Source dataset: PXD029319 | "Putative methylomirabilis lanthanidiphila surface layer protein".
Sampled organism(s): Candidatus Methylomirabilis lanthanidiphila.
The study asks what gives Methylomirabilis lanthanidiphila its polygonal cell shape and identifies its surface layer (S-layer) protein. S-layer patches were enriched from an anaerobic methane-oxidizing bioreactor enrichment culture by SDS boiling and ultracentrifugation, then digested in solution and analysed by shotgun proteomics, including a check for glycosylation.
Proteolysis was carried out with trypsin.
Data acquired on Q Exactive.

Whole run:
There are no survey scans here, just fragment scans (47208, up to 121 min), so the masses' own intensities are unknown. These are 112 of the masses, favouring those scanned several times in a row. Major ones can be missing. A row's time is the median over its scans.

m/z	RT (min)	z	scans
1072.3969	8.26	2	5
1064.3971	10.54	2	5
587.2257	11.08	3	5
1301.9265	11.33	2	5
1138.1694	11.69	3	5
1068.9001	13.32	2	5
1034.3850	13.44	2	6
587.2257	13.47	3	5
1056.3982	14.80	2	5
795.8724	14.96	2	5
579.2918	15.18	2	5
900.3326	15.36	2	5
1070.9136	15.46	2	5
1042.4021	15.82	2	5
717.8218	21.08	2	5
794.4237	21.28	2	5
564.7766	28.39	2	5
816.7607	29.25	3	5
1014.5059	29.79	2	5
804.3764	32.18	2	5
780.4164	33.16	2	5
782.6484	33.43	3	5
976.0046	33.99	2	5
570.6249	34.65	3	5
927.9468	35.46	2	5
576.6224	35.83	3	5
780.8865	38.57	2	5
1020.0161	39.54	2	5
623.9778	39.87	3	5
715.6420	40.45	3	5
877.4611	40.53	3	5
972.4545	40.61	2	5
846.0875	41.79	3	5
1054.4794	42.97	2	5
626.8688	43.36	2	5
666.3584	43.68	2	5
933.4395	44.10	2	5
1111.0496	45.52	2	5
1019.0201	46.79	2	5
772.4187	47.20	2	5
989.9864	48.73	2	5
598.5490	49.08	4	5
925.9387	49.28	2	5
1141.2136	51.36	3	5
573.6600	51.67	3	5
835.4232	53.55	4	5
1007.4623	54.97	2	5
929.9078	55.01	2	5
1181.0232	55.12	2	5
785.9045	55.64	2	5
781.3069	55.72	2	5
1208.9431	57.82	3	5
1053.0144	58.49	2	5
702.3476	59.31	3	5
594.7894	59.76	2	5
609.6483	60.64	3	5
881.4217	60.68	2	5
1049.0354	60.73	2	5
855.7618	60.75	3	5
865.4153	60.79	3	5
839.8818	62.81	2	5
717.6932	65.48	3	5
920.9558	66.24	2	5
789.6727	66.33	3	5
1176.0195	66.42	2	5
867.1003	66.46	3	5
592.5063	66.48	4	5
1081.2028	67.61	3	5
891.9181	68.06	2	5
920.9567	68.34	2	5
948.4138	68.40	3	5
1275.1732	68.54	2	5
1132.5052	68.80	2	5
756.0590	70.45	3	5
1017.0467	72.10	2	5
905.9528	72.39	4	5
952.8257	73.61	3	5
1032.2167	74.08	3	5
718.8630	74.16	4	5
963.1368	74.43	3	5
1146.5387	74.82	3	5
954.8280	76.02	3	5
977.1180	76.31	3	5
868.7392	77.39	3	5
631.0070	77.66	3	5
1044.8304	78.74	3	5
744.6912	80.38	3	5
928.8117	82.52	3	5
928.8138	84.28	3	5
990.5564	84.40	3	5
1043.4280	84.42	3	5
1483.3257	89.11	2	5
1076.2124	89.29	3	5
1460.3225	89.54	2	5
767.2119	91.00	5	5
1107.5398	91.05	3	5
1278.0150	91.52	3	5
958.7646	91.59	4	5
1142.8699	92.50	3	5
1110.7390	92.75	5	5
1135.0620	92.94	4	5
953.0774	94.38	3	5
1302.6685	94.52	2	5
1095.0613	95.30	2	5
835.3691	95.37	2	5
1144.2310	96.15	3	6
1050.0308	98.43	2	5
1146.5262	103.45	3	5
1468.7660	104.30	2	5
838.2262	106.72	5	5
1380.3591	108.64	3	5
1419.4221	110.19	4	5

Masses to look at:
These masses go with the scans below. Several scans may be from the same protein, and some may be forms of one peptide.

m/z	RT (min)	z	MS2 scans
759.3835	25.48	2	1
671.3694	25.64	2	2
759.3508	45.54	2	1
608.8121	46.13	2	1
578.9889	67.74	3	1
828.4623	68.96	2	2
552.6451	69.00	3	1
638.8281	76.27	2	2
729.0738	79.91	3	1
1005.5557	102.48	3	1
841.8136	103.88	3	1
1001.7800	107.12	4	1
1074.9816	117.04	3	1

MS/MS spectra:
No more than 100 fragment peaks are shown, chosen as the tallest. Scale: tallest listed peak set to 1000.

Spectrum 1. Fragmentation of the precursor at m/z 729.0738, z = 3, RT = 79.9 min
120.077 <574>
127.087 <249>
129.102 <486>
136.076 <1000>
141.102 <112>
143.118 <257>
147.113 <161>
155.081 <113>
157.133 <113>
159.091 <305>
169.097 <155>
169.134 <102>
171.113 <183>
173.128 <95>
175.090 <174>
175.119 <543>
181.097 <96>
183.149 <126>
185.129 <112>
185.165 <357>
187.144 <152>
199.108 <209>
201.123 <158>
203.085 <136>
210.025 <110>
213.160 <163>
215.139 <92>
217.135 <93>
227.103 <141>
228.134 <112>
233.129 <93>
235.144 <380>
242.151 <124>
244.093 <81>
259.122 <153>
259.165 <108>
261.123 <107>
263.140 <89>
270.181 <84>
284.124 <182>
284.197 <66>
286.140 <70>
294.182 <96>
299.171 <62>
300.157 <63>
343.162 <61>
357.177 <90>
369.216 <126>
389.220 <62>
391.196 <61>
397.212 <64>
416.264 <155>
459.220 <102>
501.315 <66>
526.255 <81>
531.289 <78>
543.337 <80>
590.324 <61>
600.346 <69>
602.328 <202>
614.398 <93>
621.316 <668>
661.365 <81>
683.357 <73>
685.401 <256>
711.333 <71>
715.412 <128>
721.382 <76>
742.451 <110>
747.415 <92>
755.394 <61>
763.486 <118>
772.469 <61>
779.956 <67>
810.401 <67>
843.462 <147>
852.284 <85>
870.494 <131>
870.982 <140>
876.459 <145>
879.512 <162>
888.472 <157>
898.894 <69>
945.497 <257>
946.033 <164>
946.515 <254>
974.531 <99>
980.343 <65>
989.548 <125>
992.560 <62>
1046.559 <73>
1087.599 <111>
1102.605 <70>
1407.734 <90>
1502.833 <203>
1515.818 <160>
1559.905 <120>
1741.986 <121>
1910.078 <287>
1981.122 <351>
Interpreted peaks: no ion series assigned
ID: no peptide assigned

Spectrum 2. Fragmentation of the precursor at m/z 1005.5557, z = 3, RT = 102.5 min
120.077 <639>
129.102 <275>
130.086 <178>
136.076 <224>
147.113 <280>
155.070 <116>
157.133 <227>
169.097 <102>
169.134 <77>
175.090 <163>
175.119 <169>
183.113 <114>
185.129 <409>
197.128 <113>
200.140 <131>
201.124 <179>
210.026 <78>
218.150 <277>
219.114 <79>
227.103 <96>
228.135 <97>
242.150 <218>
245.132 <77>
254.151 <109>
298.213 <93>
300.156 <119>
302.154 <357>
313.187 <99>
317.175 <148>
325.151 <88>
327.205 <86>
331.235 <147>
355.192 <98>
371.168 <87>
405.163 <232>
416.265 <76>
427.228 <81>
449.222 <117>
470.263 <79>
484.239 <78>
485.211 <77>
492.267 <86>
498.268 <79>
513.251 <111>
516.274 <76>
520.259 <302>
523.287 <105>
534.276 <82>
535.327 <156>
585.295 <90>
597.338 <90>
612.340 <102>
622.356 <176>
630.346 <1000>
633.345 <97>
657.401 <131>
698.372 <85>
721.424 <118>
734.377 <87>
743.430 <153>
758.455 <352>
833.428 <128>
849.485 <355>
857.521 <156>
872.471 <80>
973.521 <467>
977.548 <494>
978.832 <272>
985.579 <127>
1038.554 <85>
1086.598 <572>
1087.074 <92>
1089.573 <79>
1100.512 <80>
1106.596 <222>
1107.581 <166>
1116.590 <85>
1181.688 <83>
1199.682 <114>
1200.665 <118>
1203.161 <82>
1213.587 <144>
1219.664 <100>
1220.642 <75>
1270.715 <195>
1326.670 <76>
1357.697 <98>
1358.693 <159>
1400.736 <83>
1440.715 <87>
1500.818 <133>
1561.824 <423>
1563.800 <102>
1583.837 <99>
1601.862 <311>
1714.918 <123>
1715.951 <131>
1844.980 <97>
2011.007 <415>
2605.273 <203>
Interpreted peaks: 147.113: y1 +K; 630.346: y5; 743.430: y6 +I; 872.471: y7 +E; 973.521: y8 +T; 1086.598: y9 +I; 1199.682: y10 +L; 1270.715: y11 +A; 1500.818: y13 +TE; 1601.862: y14 +T; 185.129: b2 +IA; 298.213: b3 +L; 129.102: y1-H2O; 130.086: y1-NH3; 612.340: y5-H2O; 1181.688: y10-H2O; 1583.837: y14-H2O; 523.287: b5-NH3; 1038.554: b11-H2O; 157.133: a2; 313.187: int. ALQ; 427.228: int. ALQN; 484.239: int. PEKE
ID: IALQNASSIASLMITTEALITEIPEKEK
Confidence: 99%
Could also be: none in contention
From: Chaperonin GroEL (groEL, A0A564ZLJ9)

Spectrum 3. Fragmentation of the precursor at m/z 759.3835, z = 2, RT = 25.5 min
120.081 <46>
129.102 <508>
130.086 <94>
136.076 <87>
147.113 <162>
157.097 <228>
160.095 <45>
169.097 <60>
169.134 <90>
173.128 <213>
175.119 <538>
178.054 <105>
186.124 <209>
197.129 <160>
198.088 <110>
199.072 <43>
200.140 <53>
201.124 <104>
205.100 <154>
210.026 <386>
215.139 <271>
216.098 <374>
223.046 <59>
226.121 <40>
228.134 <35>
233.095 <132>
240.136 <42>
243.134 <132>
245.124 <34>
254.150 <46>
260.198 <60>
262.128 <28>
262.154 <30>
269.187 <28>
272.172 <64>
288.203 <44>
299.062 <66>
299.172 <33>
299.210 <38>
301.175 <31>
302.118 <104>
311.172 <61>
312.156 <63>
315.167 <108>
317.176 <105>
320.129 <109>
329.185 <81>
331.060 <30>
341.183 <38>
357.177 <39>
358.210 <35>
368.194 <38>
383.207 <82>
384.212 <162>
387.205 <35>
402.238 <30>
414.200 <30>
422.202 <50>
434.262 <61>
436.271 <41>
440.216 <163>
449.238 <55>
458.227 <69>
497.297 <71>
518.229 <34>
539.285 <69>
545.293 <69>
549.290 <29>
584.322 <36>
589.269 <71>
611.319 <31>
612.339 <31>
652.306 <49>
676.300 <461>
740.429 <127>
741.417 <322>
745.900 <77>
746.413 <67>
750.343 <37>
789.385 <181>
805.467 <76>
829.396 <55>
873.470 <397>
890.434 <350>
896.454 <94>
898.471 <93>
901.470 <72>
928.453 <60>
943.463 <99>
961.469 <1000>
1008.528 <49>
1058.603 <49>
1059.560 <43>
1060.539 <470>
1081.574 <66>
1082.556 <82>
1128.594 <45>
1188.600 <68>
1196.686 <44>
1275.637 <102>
Interpreted peaks: 175.119: y1 +R; 518.229: y4 +NND; 589.269: y5 +A; 676.300: y6 +S; 789.385: y7 +I; 890.434: y8 +T; 961.469: y9 +A; 1060.539: y10 +V; 1188.600: y11 +Q; 1275.637: y12 +S; 243.134: b2 +EI; 458.227: b4 +SQ; 943.463: y9-H2O; 312.156: b3-H2O; 440.216: b4-H2O; 539.285: b5-H2O; 215.139: a2; 299.172: int. QVA; 311.172: int. ISQ-H2O; 315.167: int. SQV; 329.185: int. ISQ
ID: EISQVATISANNDR
Confidence: 99%
Could also be: none in contention
From: Chaperonin GroEL (groEL, A0A564ZLJ9)

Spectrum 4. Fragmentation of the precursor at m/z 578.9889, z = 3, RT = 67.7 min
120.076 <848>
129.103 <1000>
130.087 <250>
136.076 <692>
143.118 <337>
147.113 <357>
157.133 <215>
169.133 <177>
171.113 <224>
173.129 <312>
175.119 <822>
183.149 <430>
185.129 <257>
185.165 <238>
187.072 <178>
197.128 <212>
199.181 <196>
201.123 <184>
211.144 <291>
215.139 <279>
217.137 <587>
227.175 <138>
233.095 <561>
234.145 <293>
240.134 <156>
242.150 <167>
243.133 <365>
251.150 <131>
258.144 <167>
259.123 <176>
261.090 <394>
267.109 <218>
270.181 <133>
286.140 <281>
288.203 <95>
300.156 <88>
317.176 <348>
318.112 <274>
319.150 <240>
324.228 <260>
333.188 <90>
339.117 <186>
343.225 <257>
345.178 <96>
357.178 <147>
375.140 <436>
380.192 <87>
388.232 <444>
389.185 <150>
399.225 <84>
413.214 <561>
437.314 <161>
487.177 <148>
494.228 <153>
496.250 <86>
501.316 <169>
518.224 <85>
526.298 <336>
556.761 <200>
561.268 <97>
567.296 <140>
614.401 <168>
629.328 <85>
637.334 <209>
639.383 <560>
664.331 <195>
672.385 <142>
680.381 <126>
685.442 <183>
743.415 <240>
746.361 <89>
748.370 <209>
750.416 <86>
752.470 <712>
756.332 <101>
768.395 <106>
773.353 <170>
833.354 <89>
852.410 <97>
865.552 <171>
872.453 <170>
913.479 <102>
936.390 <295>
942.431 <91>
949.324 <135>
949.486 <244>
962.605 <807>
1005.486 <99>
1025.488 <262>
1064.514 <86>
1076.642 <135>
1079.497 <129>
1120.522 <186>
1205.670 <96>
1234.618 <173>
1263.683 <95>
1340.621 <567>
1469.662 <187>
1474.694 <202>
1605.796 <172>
Interpreted peaks: 147.113: y1 +K; 413.214: y3 +HE; 526.298: y4 +I; 639.383: y5 +L; 752.470: y6 +I; 865.552: y7 +L; 962.605: y8 +P; 1076.642: y9 +N; 261.090: b2 +ME; 318.112: b3 +G; 773.353: b7; 129.103: y1-H2O; 130.087: y1-NH3; 258.144: y2-H2O; 233.095: a2; 270.181: int. GVL; 286.140: int. EGV; 324.228: int. PLI; 357.178: int. LEN; 380.192: int. IHE; 399.225: int. EGVL; 437.314: int. PLIL
ID: MEGVLENPLILIHEK
Confidence: 99%
Could also be: none in contention
From: Chaperonin GroEL (groEL, A0A564ZLJ9)

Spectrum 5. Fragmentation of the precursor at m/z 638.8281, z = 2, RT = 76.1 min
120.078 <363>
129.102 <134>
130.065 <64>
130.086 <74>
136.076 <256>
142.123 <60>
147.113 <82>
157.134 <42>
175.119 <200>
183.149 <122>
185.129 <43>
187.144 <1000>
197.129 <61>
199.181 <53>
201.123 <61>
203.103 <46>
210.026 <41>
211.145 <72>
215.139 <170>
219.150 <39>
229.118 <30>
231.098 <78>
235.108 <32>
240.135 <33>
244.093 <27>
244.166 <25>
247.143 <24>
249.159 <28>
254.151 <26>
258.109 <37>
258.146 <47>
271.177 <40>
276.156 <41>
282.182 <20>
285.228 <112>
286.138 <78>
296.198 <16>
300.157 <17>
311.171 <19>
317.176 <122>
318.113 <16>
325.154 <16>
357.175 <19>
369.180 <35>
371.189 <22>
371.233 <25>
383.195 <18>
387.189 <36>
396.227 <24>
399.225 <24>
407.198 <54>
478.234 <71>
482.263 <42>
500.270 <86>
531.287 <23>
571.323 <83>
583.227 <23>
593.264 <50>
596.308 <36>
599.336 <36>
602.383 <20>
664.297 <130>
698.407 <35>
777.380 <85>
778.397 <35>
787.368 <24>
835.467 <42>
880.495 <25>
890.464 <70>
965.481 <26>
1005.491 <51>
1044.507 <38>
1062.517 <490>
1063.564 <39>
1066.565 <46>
Interpreted peaks: 147.113: y1 +K; 276.156: y2 +E; 407.198: y3 +M; 478.234: y4 +A; 593.264: y5 +D; 664.297: y6 +A; 777.380: y7 +I; 890.464: y8 +L; 1005.491: y9 +D; 1062.517: y10 +G; 215.139: b2 +TI; 387.189: b4 +GD; 500.270: b5 +L; 129.102: y1-H2O; 130.086: y1-NH3; 258.146: y2-H2O; 1044.507: y10-H2O; 197.129: b2-H2O; 254.151: b3-H2O; 369.180: b4-H2O; 482.263: b5-H2O; 187.144: a2; 244.166: a3; 157.134: int. IA-CO; 185.129: int. IA; 201.123: int. DL-CO; 229.118: int. DL; 258.109: int. ADA; 286.138: int. IGD; 300.157: int. IAD; 318.113: int. DAM; 399.225: int. IGDL
ID: TIGDLIADAMEK
Confidence: 99%
Could also be: none in contention
From: Chaperonin GroEL (groEL, A0A564ZLJ9)

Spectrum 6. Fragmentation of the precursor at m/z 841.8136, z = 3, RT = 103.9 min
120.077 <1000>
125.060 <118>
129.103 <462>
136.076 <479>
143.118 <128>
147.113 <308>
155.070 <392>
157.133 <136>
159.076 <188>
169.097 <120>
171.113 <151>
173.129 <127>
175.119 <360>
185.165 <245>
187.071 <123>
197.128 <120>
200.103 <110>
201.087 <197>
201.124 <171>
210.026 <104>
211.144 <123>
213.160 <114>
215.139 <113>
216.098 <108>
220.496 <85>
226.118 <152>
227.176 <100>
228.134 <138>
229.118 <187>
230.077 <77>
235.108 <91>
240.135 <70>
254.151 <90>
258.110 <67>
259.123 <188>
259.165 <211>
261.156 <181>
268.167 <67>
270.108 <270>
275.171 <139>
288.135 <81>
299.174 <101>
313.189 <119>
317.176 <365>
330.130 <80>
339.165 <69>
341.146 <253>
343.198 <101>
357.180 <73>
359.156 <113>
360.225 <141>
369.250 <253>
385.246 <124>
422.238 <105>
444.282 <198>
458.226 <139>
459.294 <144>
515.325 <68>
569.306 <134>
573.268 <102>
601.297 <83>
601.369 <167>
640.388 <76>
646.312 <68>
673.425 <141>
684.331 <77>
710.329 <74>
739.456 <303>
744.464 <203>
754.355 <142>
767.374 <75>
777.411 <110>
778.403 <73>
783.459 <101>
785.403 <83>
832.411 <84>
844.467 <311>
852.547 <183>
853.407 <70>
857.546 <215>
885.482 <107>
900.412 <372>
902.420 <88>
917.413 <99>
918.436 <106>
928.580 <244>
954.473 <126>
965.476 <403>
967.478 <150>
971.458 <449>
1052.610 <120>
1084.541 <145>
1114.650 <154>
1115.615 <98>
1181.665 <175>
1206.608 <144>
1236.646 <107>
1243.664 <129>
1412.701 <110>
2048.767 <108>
Interpreted peaks: 147.113: y1 +K; 261.156: y2 +N; 360.225: y3 +V; 459.294: y4 +V; 673.425: y6 +TL; 744.464: y7 +A; 857.546: y8 +L; 928.580: y9 +A; 1114.650: y11 +GE; 640.388: b6; 739.456: b7 +V; 852.547: b8 +I; 1052.610: b10 +AE; 1181.665: b11 +E; 129.103: y1-H2O; 343.198: y3-NH3
ID: MGKPLLVIAEEVEGEALATLVVNK
Confidence: 99%
Could also be: none in contention
From: Chaperonin GroEL (groEL, A0A564ZLJ9)

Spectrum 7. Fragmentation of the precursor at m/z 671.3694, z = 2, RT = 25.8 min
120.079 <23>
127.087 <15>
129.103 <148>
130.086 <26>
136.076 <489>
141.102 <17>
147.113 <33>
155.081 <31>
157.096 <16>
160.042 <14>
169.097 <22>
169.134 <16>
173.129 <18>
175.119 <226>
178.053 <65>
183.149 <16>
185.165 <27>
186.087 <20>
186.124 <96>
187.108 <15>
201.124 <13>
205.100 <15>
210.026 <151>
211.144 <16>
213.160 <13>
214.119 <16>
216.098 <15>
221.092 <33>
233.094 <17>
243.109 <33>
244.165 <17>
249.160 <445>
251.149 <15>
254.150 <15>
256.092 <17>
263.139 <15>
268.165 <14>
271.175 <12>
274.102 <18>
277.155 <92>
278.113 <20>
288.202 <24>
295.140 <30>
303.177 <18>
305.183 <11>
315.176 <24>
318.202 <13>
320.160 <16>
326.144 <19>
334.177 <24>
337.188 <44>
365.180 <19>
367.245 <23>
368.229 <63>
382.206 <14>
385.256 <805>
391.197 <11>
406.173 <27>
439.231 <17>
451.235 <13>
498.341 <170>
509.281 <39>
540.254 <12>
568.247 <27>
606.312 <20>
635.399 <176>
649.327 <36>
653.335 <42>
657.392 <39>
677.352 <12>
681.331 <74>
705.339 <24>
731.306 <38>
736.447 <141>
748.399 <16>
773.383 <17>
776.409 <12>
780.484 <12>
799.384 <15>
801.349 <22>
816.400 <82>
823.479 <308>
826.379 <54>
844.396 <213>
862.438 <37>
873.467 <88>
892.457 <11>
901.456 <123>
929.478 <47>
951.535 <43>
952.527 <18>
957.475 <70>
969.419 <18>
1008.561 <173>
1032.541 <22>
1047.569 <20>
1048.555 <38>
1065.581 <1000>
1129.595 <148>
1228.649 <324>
Interpreted peaks: 175.119: y1 +R; 288.202: y2 +L; 385.256: y3 +P; 498.341: y4 +I; 635.399: y5 +H; 736.447: y6 +T; 823.479: y7 +S; 951.535: y8 +Q; 1008.561: y9 +G; 1065.581: y10 +G; 1228.649: y11 +Y; 277.155: b2 +IY; 334.177: b3 +G; 391.197: b4 +G; 844.396: b8; 957.475: b9 +I; 271.175: y2-NH3; 367.245: y3-H2O; 368.229: y3-NH3; 1047.569: y10-H2O; 1048.555: y10-NH3; 606.312: y11-NH3++; 826.379: b8-H2O; 249.160: a2; 816.400: a8; 929.478: a9; 183.149: int. IP-CO; 186.087: int. GQ; 211.144: int. IP; 216.098: int. QS; 221.092: int. YG; 243.109: int. GGQ; 251.149: int. HI; 278.113: int. YGG; 326.144: int. STH; 406.173: int. YGGQ; 439.231: int. STHI; 136.076: imm(Y)
ID: IYGGQSTHIPLR
Confidence: 99%
Could also be: none in contention
From: Protein translocase subunit SecY (secY, A0A564ZGE6)

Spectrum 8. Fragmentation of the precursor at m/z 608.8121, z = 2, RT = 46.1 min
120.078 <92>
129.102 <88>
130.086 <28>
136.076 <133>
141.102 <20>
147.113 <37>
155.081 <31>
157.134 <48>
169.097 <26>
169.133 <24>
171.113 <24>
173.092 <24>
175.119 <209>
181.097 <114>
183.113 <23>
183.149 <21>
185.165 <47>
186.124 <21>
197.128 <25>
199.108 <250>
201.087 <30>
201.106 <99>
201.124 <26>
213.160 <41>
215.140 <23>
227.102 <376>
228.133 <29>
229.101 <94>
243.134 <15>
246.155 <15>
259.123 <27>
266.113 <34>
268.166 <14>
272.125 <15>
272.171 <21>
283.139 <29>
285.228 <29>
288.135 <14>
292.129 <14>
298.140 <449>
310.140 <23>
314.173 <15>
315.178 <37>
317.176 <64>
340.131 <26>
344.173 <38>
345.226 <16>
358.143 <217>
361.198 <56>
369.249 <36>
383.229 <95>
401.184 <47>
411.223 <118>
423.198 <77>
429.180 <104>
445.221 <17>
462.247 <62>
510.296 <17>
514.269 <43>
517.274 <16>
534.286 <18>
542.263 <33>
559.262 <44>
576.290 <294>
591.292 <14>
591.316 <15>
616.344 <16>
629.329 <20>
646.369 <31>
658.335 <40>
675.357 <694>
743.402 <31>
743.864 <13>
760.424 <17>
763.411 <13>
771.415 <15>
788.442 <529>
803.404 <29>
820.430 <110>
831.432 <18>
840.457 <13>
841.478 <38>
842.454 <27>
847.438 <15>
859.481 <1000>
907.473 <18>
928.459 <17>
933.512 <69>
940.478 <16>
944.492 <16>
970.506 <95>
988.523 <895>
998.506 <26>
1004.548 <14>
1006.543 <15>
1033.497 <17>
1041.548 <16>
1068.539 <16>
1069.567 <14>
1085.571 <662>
Interpreted peaks: 175.119: y1 +R; 361.198: y2 +W; 462.247: y3 +T; 576.290: y4 +N; 675.357: y5 +V; 788.442: y6 +I; 859.481: y7 +A; 988.523: y8 +E; 1085.571: y9 +P; 229.101: b2 +MP; 358.143: b3 +E; 429.180: b4 +A; 542.263: b5 +I; 344.173: y2-NH3; 445.221: y3-NH3; 559.262: y4-NH3; 658.335: y5-NH3; 771.415: y6-NH3; 842.454: y7-NH3; 970.506: y8-H2O; 1068.539: y9-NH3; 534.286: y9-H2O++; 340.131: b3-H2O; 201.106: a2; 401.184: a4; 514.269: a5; 173.092: int. EA-CO; 185.165: int. IV-CO; 199.108: int. PE-CO; 201.087: int. EA; 213.160: int. IV; 227.102: int. PE; 288.135: int. TW; 298.140: int. PEA; 314.173: int. EAI; 411.223: int. PEAI; 510.296: int. PEAIV
ID: MPEAIVNTWR
Confidence: 99%
Could also be: none in contention
From: Protein translocase subunit SecY (secY, A0A564ZGE6)

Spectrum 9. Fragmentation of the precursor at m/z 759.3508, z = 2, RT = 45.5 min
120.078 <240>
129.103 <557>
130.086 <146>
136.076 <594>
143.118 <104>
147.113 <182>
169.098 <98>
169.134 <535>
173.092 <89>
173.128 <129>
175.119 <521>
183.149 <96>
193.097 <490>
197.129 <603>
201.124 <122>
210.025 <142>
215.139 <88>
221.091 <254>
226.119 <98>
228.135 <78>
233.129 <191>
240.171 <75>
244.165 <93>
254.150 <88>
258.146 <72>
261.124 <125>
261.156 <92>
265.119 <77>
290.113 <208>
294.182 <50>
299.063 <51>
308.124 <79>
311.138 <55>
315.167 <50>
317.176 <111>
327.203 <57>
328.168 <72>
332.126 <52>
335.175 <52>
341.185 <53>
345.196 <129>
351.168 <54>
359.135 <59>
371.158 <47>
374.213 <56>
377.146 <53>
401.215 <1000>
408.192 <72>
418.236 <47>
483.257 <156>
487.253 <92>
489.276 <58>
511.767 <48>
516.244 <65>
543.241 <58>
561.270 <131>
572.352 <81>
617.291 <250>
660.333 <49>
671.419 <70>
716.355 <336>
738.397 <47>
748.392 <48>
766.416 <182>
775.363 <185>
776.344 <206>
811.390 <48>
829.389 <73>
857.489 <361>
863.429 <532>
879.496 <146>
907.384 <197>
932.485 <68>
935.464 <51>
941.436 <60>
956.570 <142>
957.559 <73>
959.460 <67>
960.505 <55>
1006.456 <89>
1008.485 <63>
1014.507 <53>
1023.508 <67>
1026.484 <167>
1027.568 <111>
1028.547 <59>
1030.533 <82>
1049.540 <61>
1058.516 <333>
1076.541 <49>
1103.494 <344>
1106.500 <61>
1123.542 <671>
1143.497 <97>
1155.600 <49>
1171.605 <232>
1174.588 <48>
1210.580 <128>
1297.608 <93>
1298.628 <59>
Interpreted peaks: 175.119: y1 +R; 401.215: y3 +PE; 516.244: y4 +D; 617.291: y5 +T; 716.355: y6 +V; 863.429: y7 +F; 1026.484: y8 +Y; 1123.542: y9 +P; 1210.580: y10 +S; 1297.608: y11 +S; 221.091: b2 +GY; 308.124: b3 +S; 1008.485: y8-H2O; 290.113: b3-H2O; 377.146: b4-H2O; 193.097: a2; 408.192: int. PYF; 120.078: imm(F); 136.076: imm(Y)
ID: GYSSPYFVTDPER
Confidence: 99%
Could also be: none in contention
From: Chaperonin GroEL (groEL, A0A564ZLJ9)

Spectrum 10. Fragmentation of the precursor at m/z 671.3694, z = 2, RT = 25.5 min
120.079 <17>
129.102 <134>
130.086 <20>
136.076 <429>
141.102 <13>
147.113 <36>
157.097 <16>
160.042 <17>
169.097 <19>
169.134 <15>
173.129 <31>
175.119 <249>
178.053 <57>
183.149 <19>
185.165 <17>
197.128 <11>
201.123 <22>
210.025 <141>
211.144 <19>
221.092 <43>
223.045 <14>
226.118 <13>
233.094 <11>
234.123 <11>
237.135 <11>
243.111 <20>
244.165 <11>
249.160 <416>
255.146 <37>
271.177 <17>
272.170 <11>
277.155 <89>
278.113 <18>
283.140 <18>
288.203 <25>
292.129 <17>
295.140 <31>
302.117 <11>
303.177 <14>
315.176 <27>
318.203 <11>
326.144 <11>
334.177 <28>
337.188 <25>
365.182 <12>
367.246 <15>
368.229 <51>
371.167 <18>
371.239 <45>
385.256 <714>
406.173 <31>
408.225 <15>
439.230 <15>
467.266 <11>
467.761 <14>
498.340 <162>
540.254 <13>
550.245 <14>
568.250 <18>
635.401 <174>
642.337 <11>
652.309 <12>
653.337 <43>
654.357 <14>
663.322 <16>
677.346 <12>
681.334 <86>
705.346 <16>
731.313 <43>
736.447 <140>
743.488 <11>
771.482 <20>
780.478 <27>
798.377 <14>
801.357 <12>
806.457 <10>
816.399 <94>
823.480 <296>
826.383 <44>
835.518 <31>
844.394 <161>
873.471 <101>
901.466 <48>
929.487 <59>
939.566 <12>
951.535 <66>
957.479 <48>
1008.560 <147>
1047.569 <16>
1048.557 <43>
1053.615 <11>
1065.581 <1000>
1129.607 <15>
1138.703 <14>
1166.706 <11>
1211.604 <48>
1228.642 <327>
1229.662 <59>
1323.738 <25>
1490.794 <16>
The same precursor as scan 7 and at about the same time. The peaks in common include scan 7's y4, y5, y6, y7, y8, y9, y10 and y11.
Interpreted peaks: 175.119: y1 +R; 288.203: y2 +L; 385.256: y3 +P; 498.340: y4 +I; 635.401: y5 +H; 736.447: y6 +T; 823.480: y7 +S; 951.535: y8 +Q; 1008.560: y9 +G; 1065.581: y10 +G; 1228.642: y11 +Y; 277.155: b2 +IY; 334.177: b3 +G; 844.394: b8; 957.479: b9 +I; 271.177: y2-NH3; 367.246: y3-H2O; 368.229: y3-NH3; 806.457: y7-NH3; 467.266: y8-H2O++; 467.761: y8-NH3++; 1047.569: y10-H2O; 1048.557: y10-NH3; 826.383: b8-H2O; 249.160: a2; 816.399: a8; 929.487: a9; 183.149: int. IP-CO; 211.144: int. IP; 221.092: int. YG; 243.111: int. GGQ; 278.113: int. YGG; 326.144: int. STH; 406.173: int. YGGQ; 439.230: int. STHI; 136.076: imm(Y)
ID: IYGGQSTHIPLR
Confidence: 99%
Could also be: none in contention
From: Protein translocase subunit SecY (secY, A0A564ZGE6)

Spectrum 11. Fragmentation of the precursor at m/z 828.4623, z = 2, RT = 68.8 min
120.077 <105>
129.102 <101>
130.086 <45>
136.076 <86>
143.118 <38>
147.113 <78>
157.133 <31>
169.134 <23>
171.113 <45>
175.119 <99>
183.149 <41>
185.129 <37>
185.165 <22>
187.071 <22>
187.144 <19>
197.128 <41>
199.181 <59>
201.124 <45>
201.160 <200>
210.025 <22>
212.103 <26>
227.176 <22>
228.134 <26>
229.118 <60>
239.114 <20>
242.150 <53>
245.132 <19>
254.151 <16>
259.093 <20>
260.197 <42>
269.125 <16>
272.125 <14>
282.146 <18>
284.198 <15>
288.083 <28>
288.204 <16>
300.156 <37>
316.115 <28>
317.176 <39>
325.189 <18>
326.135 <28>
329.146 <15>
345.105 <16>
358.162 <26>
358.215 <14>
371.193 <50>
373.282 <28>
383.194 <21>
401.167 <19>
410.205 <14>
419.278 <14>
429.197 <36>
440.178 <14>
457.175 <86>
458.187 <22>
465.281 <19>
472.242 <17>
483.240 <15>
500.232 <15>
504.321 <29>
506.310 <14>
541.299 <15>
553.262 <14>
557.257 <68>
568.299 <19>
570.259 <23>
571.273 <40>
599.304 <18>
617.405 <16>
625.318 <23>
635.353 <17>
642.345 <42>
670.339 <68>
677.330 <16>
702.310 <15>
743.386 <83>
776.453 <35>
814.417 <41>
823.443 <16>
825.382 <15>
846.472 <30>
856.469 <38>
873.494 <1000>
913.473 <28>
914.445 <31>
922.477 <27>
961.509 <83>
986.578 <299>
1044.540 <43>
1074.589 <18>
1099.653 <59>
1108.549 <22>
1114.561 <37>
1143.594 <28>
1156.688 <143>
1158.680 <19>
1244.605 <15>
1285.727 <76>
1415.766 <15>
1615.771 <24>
Interpreted peaks: 175.119: y1 +R; 288.204: y2 +L; 506.310: y4 +AF; 873.494: y9; 986.578: y10 +I; 1156.688: y12 +GI; 1285.727: y13 +E; 242.150: b3 +AAV; 371.193: b4 +E; 500.232: b5 +E; 557.257: b6 +G; 670.339: b7 +I; 856.469: y9-NH3; 472.242: a5; 642.345: a7; 143.118: int. AV-CO; 171.113: int. AV; 187.071: int. EG; 199.181: int. II-CO; 201.124: int. VE-CO; 212.103: int. PGG; 227.176: int. II; 228.134: int. GVA; 229.118: int. VE; 259.093: int. EE; 269.125: int. PGGG; 282.146: int. AVE-H2O; 284.198: int. GII; 300.156: int. AVE; 316.115: int. EEG; 325.189: int. IPGG; 358.162: int. VEE; 429.197: int. AVEE
ID: AAVEEGIIPGGGVAFLR
Confidence: 99%
Could also be: none in contention
From: Chaperonin GroEL (groEL, A0A564ZLJ9)

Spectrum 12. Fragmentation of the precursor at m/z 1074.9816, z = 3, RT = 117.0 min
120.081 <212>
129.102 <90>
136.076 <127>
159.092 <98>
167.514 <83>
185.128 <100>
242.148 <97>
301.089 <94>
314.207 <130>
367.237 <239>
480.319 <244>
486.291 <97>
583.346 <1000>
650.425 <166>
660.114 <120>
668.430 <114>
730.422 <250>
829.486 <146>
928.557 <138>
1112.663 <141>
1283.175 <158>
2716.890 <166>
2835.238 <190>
Interpreted peaks: 486.291: y4; 583.346: y5 +P; 730.422: y6 +F; 829.486: y7 +V; 928.557: y8 +V; 1112.663: y10 +LA; 314.207: b3 +LSI; 668.430: b7; 129.102: y1-H2O; 480.319: b5-H2O; 650.425: b7-H2O; 185.128: int. LA; 242.148: int. LQ; 120.081: imm(F); 136.076: imm(Y)
ID: LSILALGIMPYISASIILQLLAVVFPPLEK
Confidence: 90%
Could also be: none in contention
From: Protein translocase subunit SecY (secY, A0A564ZGE6)

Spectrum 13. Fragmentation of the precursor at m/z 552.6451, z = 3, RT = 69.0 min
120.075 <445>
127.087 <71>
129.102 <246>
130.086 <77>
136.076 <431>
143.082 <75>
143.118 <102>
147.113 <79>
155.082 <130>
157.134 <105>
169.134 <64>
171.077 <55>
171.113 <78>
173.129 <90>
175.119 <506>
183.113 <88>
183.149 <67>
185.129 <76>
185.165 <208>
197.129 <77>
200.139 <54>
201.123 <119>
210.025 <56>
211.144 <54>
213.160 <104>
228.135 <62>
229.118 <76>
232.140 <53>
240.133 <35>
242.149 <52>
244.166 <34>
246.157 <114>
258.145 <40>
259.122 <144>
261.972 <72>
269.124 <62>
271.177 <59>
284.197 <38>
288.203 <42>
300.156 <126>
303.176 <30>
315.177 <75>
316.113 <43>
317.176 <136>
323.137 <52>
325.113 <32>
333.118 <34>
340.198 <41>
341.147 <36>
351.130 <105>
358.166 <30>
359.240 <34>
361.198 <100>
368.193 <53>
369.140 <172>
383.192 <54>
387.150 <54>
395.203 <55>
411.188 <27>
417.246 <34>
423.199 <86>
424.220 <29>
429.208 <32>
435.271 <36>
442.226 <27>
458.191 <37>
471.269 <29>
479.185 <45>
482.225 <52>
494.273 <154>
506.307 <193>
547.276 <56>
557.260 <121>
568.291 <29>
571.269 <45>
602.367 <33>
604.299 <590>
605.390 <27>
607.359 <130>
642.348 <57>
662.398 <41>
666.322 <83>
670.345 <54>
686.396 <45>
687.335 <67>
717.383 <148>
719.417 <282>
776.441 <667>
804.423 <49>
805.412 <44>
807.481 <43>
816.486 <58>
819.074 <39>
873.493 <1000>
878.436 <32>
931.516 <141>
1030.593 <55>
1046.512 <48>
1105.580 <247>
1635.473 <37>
The same neutral mass as scan 11, in a different charge state and at about the same time. Recurring here: that scan's b3, b6, b7, y1, y2, y4 and y9.
Interpreted peaks: 175.119: y1 +R; 288.203: y2 +L; 435.271: y3 +F; 506.307: y4 +A; 662.398: y6 +GV; 719.417: y7 +G; 776.441: y8 +G; 873.493: y9 +P; 143.082: b2 +AA; 242.149: b3 +V; 557.260: b6 +EEG; 670.345: b7 +I; 271.177: y2-NH3; 482.225: b5-H2O; 642.348: a7; 228.135: int. GVA; 269.124: int. PGGG; 284.197: int. GII; 300.156: int. AVE; 316.113: int. EEG; 368.193: int. PGGGV
ID: AAVEEGIIPGGGVAFLR
Confidence: 99%
Could also be: none in contention
From: Chaperonin GroEL (groEL, A0A564ZLJ9)

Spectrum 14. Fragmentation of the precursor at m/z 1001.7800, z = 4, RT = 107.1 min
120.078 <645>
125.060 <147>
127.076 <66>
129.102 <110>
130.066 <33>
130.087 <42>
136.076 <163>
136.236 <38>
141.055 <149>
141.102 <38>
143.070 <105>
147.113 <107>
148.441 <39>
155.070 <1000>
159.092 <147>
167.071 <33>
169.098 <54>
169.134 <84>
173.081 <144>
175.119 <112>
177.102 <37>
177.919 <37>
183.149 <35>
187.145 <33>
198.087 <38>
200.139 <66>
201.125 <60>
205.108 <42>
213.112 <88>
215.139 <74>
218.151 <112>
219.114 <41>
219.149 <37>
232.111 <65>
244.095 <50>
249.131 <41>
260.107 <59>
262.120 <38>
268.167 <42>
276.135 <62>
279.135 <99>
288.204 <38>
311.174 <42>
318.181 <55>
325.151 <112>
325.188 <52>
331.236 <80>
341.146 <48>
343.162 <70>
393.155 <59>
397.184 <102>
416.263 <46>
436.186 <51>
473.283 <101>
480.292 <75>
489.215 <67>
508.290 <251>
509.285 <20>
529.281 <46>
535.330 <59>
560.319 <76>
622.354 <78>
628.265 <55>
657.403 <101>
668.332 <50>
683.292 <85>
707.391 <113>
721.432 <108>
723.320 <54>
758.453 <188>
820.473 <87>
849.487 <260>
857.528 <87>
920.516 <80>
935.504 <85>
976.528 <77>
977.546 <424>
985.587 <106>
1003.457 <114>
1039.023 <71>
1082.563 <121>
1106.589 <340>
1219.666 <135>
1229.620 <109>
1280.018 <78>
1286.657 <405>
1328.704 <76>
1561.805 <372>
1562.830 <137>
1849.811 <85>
Interpreted peaks: 175.119: y1 +R; 288.204: y2 +L; 416.263: y4 +GA; 473.283: y5 +G; 560.319: y6 +S; 707.391: y7 +F; 820.473: y8 +L; 935.504: y9 +D; 1082.563: y10 +F; 1229.620: y11 +F; 1286.657: y12 +G; 508.290: b5; 1039.023: b20++; 480.292: a5; 268.167: int. PGI; 318.181: int. LGF; 120.078: imm(F)
ID: IGSHIPTPGIDAHALSSFFQQAGGTLLGFFDLFSGGALR selected as M+1
Confidence: 85%
Could also be: none in contention
From: Protein translocase subunit SecY (secY, A0A564ZGE6)

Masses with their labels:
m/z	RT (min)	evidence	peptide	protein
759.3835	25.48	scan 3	EISQVATISANNDR	groEL
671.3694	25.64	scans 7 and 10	IYGGQSTHIPLR	secY
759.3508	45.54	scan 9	GYSSPYFVTDPER	groEL
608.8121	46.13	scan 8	MPEAIVNTWR	secY
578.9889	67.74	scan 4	MEGVLENPLILIHEK	groEL
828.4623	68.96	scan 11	AAVEEGIIPGGGVAFLR	groEL
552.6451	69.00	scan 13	AAVEEGIIPGGGVAFLR	groEL
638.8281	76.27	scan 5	TIGDLIADAMEK	groEL
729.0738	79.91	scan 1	unlabelled	-
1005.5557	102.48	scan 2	IALQNASSIASLMITTEALITEIPEKEK	groEL
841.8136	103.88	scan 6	MGKPLLVIAEEVEGEALATLVVNK	groEL
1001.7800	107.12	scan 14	IGSHIPTPGIDAHALSSFFQQAGGTLLGFFDLFSGGALR selected as M+1	secY
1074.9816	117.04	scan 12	LSILALGIMPYISASIILQLLAVVFPPLEK	secY

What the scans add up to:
- Scans 2, 3, 4, 5, 6, 9, 11 and 13: 7 peptides of Chaperonin GroEL (groEL, A0A564ZLJ9). These scans cover residues 143-168, 198-225, 243-266, 405-421 and 501-528 of its 544 residues.
- Scans 7, 8, 10, 12 and 14: 4 peptides of Protein translocase subunit SecY (secY, A0A564ZGE6). These scans cover residues 29-67, 69-98, 195-204 and 253-264 of its 435 residues.